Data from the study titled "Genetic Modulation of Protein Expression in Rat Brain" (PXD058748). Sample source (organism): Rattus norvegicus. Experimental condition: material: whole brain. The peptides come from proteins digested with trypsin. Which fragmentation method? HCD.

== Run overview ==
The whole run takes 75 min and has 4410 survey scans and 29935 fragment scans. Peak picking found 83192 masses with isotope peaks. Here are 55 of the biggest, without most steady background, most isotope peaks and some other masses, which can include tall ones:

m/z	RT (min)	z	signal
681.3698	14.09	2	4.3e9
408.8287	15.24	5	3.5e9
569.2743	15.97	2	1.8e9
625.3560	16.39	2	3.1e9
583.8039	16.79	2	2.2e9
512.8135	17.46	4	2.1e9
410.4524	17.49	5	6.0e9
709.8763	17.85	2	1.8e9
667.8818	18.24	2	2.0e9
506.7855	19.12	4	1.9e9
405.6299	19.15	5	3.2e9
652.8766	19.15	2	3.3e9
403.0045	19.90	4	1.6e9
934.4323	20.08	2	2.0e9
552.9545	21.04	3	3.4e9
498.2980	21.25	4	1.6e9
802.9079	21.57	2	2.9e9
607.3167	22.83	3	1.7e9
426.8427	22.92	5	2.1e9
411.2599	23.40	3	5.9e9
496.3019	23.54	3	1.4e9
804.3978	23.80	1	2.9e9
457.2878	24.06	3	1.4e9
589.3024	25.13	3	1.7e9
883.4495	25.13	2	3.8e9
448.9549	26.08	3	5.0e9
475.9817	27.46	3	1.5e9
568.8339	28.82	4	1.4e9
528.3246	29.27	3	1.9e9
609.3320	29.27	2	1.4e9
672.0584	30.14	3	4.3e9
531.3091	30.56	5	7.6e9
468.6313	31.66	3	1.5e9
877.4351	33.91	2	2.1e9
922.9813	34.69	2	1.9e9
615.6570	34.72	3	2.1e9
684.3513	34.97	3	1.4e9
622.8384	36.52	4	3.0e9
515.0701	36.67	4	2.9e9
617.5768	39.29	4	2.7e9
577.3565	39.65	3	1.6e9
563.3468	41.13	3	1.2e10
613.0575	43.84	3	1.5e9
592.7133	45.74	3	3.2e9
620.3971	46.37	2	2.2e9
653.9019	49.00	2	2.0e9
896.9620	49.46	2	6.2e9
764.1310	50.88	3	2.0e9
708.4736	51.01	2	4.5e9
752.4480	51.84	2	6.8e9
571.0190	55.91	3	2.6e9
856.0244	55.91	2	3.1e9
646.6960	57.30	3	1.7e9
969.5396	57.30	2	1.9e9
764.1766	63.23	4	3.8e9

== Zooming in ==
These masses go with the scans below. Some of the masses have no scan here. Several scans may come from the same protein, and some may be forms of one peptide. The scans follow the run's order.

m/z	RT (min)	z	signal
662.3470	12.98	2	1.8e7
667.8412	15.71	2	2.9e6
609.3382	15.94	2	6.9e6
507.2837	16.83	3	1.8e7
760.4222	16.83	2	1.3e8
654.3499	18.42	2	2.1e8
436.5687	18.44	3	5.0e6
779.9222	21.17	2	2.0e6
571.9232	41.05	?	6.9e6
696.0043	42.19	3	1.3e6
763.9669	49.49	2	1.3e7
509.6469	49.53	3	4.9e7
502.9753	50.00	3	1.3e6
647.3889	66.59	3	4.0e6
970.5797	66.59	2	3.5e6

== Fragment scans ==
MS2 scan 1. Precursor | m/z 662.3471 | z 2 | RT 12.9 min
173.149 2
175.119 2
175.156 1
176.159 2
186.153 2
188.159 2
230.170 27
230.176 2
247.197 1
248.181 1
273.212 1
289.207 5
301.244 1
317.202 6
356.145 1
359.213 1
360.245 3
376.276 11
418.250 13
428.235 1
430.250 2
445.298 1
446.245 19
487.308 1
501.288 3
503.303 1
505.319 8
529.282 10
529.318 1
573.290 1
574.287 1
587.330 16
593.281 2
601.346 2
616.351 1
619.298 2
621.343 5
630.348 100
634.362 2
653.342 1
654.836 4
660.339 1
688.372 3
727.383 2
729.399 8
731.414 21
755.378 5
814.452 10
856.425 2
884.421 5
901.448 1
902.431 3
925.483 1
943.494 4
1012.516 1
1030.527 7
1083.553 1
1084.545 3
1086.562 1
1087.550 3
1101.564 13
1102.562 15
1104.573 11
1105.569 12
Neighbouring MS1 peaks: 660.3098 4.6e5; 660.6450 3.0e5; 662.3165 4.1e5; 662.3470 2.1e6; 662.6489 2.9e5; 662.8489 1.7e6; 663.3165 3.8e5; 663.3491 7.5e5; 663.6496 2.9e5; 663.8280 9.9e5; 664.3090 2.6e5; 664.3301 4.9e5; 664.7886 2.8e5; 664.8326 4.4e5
Assignment: (tmt)-SEM(ox)PEEK(tmt) - very strong, 99%
Peak assignments: 230.170 cleaved tag, 289.207 a1, 317.202 b1, 356.145 internal-PEE, 376.276 y1, 418.250 a2, 428.235 b2-H2O, 446.245 b2, 487.308 y2-H2O, 505.319 y2, 529.282 b3-CH4SO, 593.281 b3, 616.351 y3-H2O, 630.348 precursor-CH4SO^2, 634.362 y3, 653.342 precursor-H2O^2, 731.414 y4, 755.378 b5-CH4SO, 814.452 y5-CH4SO, 884.421 b6-CH4SO, 943.494 y6-CH4SO

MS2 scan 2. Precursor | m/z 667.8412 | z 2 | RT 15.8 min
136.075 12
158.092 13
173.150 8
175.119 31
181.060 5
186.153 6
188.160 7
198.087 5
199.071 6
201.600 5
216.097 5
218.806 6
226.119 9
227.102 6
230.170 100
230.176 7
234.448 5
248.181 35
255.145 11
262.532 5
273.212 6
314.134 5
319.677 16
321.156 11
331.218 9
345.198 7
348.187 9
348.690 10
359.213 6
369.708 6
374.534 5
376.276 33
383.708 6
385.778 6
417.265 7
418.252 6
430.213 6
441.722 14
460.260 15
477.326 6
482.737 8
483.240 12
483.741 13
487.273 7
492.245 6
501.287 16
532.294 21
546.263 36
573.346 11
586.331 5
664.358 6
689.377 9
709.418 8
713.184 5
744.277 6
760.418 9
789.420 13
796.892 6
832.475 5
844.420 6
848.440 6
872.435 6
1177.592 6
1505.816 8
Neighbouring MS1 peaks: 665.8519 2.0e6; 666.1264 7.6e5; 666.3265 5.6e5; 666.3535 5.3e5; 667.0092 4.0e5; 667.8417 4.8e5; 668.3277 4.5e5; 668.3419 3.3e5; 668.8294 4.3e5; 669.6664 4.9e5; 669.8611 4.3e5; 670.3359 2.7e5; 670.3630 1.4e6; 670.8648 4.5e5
Assignment: (tmt)-TELTDANGER - strong, 95%
Peak assignments: 158.092 y1-NH3, 175.119 y1, 230.170 cleaved tag, 331.218 b1, 460.260 b2, 546.263 y5, 573.346 b3, 789.420 b5

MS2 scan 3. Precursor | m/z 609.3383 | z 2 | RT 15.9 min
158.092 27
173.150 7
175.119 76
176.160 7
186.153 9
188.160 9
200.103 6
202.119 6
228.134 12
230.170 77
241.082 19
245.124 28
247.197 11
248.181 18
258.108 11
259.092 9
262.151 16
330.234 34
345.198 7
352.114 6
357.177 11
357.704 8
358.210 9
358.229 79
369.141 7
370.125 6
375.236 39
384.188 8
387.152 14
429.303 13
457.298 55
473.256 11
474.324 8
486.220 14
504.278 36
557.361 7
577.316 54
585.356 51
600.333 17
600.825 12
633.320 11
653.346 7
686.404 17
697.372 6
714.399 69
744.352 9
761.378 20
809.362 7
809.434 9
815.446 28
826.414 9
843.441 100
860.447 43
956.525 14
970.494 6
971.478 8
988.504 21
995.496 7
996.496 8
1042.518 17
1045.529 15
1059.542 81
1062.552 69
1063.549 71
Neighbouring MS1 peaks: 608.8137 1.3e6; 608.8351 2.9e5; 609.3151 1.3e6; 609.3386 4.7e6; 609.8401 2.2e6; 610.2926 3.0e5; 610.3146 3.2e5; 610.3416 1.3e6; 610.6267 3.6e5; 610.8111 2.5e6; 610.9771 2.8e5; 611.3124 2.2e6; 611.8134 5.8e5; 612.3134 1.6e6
Assignment: (tmt)-QVQEEISR - very strong, 99%
Peak assignments: 158.092 y1-NH3, 175.119 y1, 228.134 internal-VQ, 230.170 cleaved tag, 241.082 internal-EE-H2O, 245.124 y2-NH3, 258.108 internal-QE, 259.092 internal-EE, 262.151 y2, 330.234 a1, 357.177 internal-VQE, 358.210 y3-NH3, 358.229 b1, 369.141 internal-QEE-H2O, 375.236 y3, 387.152 internal-QEE, 429.303 a2, 457.298 b2, 486.220 internal-VQEE, 504.278 y4, 557.361 a3, 585.356 b3, 600.333 precursor-H2O^2, 600.825 precursor-NH3^2, 633.320 y5, 686.404 a4, 697.372 b4-NH3, 714.399 b4, 744.352 y6-NH3, 761.378 y6, 815.446 a5, 826.414 b5-NH3, 843.441 b5, 860.447 y7, 956.525 b6

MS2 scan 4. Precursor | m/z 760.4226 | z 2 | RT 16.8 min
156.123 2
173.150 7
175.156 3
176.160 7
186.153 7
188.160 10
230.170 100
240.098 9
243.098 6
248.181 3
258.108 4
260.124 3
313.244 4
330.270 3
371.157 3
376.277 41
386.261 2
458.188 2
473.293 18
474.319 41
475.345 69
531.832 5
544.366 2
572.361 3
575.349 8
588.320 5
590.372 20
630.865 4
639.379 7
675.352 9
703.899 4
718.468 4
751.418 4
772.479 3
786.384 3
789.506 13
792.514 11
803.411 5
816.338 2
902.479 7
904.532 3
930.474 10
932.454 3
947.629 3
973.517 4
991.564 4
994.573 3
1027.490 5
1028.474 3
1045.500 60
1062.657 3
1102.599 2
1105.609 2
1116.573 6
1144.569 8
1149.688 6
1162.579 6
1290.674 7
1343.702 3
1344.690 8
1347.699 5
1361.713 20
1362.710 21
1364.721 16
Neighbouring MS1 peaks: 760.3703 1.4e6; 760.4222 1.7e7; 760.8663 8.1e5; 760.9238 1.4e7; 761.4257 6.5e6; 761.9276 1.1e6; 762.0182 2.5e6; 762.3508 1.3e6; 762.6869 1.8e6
Assignment: (ac)-AEQSDK(tmt)DVK(tmt) - very strong, 99%
Peak assignments: 230.170 cleaved tag, 240.098 internal-EQ-H2O, 243.098 b2, 258.108 internal-EQ, 371.157 b3, 376.277 y1, 458.188 b4, 473.293 internal-DK(tmt), 474.319 y4^2, 475.345 y2, 531.832 y5^2, 572.361 y3-H2O, 575.349 y6^2, 588.320 internal-DK(tmt)D, 590.372 y3, 630.865 y7-NH3^2, 639.379 y7^2, 675.352 internal-SDK(tmt)D, 703.899 y8^2, 751.418 precursor-H2O^2, 902.479 a6, 930.474 b6, 947.629 y4, 1027.490 b7-H2O, 1028.474 b7-NH3, 1045.500 b7, 1062.657 y5, 1116.573 a8, 1144.569 b8, 1149.688 y6

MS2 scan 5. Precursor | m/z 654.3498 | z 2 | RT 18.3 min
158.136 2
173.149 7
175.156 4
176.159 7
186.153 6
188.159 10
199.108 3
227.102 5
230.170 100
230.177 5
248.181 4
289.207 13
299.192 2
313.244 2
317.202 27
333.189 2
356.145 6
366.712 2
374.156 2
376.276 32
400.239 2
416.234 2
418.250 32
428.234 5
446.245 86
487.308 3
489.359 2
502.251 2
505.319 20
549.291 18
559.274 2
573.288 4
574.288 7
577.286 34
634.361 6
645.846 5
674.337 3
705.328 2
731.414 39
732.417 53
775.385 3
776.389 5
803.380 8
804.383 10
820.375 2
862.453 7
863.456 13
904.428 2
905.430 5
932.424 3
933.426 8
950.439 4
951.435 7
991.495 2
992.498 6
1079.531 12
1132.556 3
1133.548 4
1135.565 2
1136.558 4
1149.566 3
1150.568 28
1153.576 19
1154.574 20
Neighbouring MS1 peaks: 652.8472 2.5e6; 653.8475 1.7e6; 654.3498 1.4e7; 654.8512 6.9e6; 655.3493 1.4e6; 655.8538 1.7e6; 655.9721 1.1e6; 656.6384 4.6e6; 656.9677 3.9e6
Relative to scan 1, this peptide measures about 15.99 Da lighter. Shared peaks include scan 1's b1, b2, y1, y2, y3 and y4. Moved by the same mass: that scan's b3 to 577.286.
Assignment: (tmt)-SEMPEEK(tmt) - very strong, 99%
Peak assignments: 199.108 internal-PE-CO, 227.102 internal-PE, 230.170 cleaved tag, 289.207 a1, 317.202 b1, 356.145 internal-PEE, 376.276 y1, 418.250 a2, 428.234 b2-H2O, 446.245 b2, 487.308 y2-H2O, 505.319 y2, 549.291 a3, 559.274 b3-H2O, 577.286 b3, 634.361 y3, 674.337 b4, 731.414 y4, 775.385 a5, 803.380 b5, 862.453 y5, 904.428 a6, 932.424 b6, 991.495 y6

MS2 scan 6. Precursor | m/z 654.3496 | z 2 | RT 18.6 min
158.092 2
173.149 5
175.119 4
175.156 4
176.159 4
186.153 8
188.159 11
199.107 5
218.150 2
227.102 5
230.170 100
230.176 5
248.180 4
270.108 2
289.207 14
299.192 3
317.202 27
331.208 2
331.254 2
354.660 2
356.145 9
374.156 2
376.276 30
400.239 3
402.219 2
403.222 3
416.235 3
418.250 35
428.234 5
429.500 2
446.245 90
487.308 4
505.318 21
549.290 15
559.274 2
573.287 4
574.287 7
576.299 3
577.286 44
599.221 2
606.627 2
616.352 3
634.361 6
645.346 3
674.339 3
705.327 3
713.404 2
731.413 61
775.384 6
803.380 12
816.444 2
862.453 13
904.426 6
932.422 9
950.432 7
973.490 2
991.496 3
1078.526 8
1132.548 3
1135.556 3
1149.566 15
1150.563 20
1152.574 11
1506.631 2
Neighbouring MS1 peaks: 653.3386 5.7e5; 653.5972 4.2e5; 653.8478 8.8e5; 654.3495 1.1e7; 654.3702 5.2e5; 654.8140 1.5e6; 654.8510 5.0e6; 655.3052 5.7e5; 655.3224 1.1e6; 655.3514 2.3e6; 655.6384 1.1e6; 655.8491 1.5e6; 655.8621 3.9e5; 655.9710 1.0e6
The same precursor as scan 5 and at about the same time. Recurring here: scan 5's b5, b6, y1, y2, y3, y4, y5 and y6.
Assignment: (tmt)-SEMPEEK(tmt) - very strong, 99%
Peak assignments: 199.107 internal-PE-CO, 227.102 internal-PE, 230.170 cleaved tag, 289.207 a1, 317.202 b1, 356.145 internal-PEE, 376.276 y1, 418.250 a2, 428.234 b2-H2O, 446.245 b2, 487.308 y2-H2O, 505.318 y2, 549.290 a3, 559.274 b3-H2O, 577.286 b3, 616.352 y3-H2O, 634.361 y3, 645.346 precursor-H2O^2, 674.339 b4, 713.404 y4-H2O, 731.413 y4, 775.384 a5, 803.380 b5, 862.453 y5, 904.426 a6, 932.422 b6, 973.490 y6-H2O, 991.496 y6

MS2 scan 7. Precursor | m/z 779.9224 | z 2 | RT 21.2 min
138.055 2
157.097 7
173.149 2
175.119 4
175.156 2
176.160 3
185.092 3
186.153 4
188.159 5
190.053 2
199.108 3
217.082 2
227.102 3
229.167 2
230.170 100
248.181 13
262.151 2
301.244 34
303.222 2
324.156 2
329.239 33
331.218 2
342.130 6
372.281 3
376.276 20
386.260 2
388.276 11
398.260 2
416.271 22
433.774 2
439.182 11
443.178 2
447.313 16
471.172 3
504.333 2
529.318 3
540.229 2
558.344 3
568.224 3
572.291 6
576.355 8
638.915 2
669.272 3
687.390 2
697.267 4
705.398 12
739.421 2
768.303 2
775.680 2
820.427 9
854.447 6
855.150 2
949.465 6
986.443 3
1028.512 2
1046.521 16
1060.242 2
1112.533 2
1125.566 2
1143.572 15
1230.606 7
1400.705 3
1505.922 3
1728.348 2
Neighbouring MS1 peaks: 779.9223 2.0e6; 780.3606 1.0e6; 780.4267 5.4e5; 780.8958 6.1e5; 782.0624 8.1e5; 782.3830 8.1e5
Assignment: (tmt)-VSPPEDEEAK(tmt) - very strong, 99%
Peak assignments: 157.097 internal-SP-CO, 185.092 internal-SP, 199.108 internal-PE-CO, 227.102 internal-PE, 230.170 cleaved tag, 301.244 a1, 324.156 internal-PPE, 329.239 b1, 342.130 internal-PED, 376.276 y1, 388.276 a2, 398.260 b2-H2O, 416.271 b2, 439.182 internal-PPED, 447.313 y2, 471.172 internal-PEDE, 558.344 y3-H2O, 568.224 internal-PPEDE, 572.291 y8^2, 576.355 y3, 687.390 y4-H2O, 697.267 internal-PPEDEE, 705.398 y4, 739.421 b5, 820.427 y5, 854.447 b6, 949.465 y6, 1028.512 y7-H2O, 1046.521 y7, 1112.533 b8, 1125.566 y8-H2O, 1143.572 y8, 1230.606 y9

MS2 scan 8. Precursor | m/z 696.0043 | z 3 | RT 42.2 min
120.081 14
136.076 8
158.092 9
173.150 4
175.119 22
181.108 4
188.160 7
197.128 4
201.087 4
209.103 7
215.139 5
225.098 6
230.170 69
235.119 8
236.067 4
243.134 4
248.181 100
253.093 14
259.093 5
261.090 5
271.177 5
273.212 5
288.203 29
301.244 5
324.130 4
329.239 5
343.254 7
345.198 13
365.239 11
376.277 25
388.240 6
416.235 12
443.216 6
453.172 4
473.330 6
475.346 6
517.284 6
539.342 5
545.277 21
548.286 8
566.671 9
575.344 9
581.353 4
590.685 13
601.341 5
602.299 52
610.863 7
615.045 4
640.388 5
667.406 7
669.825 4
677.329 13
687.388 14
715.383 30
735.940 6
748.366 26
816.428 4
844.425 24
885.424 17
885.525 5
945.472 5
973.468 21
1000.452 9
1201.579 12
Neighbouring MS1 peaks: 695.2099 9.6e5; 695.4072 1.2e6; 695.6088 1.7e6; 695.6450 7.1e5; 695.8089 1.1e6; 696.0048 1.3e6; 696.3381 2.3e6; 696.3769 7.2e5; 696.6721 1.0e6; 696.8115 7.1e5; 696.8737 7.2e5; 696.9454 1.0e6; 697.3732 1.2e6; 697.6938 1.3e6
Assignment: (tmt)-DAEGLEEIDHAEMELR - very strong, 99%
Peak assignments: 158.092 y1-NH3, 175.119 y1, 181.108 internal-HA-CO, 201.087 internal-AE, 209.103 internal-HA, 215.139 internal-LE-CO, 225.098 internal-DH-CO, 230.170 cleaved tag, 243.134 internal-LE, 253.093 internal-DH, 259.093 internal-EE, 261.090 internal-EM, 271.177 y2-NH3, 288.203 y2, 324.130 internal-DHA, 345.198 b1, 388.240 a2, 416.235 b2, 443.216 y7^2, 453.172 internal-DHAE, 517.284 a3, 545.277 b3, 548.286 y4, 602.299 b4, 669.825 b10^2, 677.329 y5, 687.388 a5, 715.383 b5, 748.366 y6, 816.428 a6, 844.425 b6, 885.424 y7, 945.472 a7, 973.468 b7, 1000.452 y8, 1201.579 b9

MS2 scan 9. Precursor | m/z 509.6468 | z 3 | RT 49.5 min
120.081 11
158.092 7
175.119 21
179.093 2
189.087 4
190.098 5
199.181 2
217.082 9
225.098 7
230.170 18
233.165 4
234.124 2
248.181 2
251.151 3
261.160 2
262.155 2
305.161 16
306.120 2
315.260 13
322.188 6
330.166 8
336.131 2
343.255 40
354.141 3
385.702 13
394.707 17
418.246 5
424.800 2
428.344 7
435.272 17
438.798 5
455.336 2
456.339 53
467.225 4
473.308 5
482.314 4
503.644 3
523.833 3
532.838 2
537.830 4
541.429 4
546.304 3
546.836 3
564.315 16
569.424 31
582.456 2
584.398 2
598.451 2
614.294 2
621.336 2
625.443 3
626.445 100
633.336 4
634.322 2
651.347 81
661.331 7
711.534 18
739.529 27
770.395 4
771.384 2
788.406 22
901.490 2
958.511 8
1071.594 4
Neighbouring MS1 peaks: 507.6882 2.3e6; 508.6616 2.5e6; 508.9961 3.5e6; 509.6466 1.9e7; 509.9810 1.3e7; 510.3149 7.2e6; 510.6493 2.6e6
Assignment: (tmt)-LLLGLHSELFR - very strong, 99%
Peak assignments: 120.081 imm(F), 158.092 y1-NH3, 175.119 y1, 189.087 internal-SE-CO, 217.082 internal-SE, 225.098 internal-HS, 230.170 cleaved tag, 233.165 internal-LF-CO, 251.151 internal-LH, 261.160 internal-LF, 305.161 y2-NH3, 315.260 a1, 322.188 y2, 330.166 internal-SEL, 336.131 internal-HSE-H2O, 343.255 b1, 354.141 internal-HSE, 385.702 y6-H2O^2, 394.707 y6^2, 418.246 y3-NH3, 428.344 a2, 435.272 y3, 438.798 b6^2, 456.339 b2, 467.225 internal-LHSE, 473.308 b7-H2O^2, 482.314 b7^2, 503.644 precursor-H2O^3, 537.830 b8-H2O^2, 541.429 a3, 546.304 y4-H2O, 546.836 b8^2, 564.315 y4, 569.424 b3, 598.451 a4, 626.445 b4, 633.336 y5-H2O, 634.322 y5-NH3, 651.347 y5, 711.534 a5, 739.529 b5, 770.395 y6-H2O, 771.384 y6-NH3, 788.406 y6, 901.490 y7, 958.511 y8, 1071.594 y9

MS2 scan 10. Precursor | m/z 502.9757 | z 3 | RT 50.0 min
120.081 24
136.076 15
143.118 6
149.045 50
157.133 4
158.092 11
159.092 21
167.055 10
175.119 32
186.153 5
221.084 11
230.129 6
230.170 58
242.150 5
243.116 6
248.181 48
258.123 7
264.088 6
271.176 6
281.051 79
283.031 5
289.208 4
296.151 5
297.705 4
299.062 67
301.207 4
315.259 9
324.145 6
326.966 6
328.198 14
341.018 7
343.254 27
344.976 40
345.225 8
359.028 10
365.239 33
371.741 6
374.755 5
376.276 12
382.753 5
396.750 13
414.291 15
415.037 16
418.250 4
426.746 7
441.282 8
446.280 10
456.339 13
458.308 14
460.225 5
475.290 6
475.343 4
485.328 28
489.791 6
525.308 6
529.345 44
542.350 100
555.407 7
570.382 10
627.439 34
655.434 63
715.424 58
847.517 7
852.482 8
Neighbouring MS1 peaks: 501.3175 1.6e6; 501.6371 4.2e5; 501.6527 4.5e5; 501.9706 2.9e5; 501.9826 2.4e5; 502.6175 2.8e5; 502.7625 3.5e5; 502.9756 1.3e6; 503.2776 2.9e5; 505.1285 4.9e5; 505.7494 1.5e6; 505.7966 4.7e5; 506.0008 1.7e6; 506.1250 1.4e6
Assignment: (tmt)-LAAGLHWALGLR - very strong, 99%
Peak assignments: 158.092 y1-NH3, 159.092 imm(W), 175.119 y1, 230.129 internal-WA-CO, 230.170 cleaved tag, 242.150 internal-AGL, 258.123 internal-WA, 271.176 y2-NH3, 296.151 internal-HW-CO, 315.259 a1, 324.145 internal-HW, 328.198 y3-NH3, 343.254 b1, 345.225 y3, 396.750 b6^2, 414.291 b2, 426.746 y7^2, 441.282 y4-NH3, 458.308 y4, 485.328 b3, 489.791 b7^2, 525.308 b8^2, 529.345 y5, 542.350 b4, 627.439 a5, 655.434 b5, 715.424 y6, 852.482 y7

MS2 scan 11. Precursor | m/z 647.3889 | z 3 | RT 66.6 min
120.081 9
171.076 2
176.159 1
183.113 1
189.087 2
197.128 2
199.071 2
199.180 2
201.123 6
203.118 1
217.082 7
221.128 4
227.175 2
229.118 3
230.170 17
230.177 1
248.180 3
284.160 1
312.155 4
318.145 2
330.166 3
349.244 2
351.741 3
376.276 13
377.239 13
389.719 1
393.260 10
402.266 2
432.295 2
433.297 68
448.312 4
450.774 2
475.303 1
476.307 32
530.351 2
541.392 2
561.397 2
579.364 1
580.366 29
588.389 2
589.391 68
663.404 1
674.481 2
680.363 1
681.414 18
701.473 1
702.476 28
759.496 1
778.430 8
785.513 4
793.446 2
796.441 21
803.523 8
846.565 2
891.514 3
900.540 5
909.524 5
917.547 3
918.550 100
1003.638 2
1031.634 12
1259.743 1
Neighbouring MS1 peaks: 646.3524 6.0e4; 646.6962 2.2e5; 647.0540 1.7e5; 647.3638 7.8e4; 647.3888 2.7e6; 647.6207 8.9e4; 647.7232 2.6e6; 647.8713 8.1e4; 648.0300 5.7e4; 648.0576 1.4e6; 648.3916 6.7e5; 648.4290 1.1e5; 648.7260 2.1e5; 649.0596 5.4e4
Assignment: (tmt)-FVLITDILDTFGK(tmt) - very strong, 99%
Peak assignments: 120.081 imm(F), 189.087 internal-TD-CO, 199.071 internal-TD-H2O, 199.180 internal-LI-CO, 201.123 internal-DI-CO, 217.082 internal-TD, 227.175 internal-LI, 229.118 internal-DI, 230.170 cleaved tag, 312.155 internal-ITD-H2O, 330.166 internal-ITD, 349.244 a1, 376.276 y1, 377.239 b1, 389.719 y5-H2O^2, 433.297 y2, 448.312 a2, 476.307 b2, 561.397 a3, 580.366 y3, 589.391 b3, 663.404 y4-H2O, 674.481 a4, 681.414 y4, 702.476 b4, 778.430 y5-H2O, 785.513 b5-H2O, 796.441 y5, 803.523 b5, 891.514 y6-H2O, 900.540 b6-H2O, 909.524 y6, 918.550 b6, 1003.638 a7, 1031.634 b7, 1259.743 b9

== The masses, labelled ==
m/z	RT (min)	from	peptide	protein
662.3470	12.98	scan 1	(tmt)-SEM(ox)PEEK(tmt)	Atp2b4
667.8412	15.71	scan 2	(tmt)-TELTDANGER	Dip2c
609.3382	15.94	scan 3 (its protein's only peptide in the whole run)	(tmt)-QVQEEISR	Nup58 (rests on one peptide)
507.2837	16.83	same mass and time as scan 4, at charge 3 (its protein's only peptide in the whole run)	(ac)-AEQSDK(tmt)DVK(tmt)	Cyb5a (rests on one peptide)
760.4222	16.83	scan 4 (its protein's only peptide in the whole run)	(ac)-AEQSDK(tmt)DVK(tmt)	Cyb5a (rests on one peptide)
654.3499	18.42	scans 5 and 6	(tmt)-SEMPEEK(tmt)	Atp2b4
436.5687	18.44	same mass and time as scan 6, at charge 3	(tmt)-SEMPEEK(tmt)	Atp2b4
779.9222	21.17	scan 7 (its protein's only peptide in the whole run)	(tmt)-VSPPEDEEAK(tmt)	Sugp1 (rests on one peptide)
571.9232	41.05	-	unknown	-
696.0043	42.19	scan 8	(tmt)-DAEGLEEIDHAEMELR	Atp2b4
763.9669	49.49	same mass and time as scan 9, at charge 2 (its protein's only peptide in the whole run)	(tmt)-LLLGLHSELFR	Btbd17 (rests on one peptide)
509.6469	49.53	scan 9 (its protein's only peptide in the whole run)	(tmt)-LLLGLHSELFR	Btbd17 (rests on one peptide)
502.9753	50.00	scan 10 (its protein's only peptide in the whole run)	(tmt)-LAAGLHWALGLR	Dpy19l1 (rests on one peptide)
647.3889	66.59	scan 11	(tmt)-FVLITDILDTFGK(tmt)	Vps35l
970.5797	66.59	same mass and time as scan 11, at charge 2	(tmt)-FVLITDILDTFGK(tmt)	Vps35l

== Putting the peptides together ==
- Scans 1, 5, 6 and 8: 2 peptides of Plasma membrane calcium-transporting ATPase 4 (Atp2b4, Q64542). These scans cover residues 555-561 and 1072-1087 of its 1203 residues.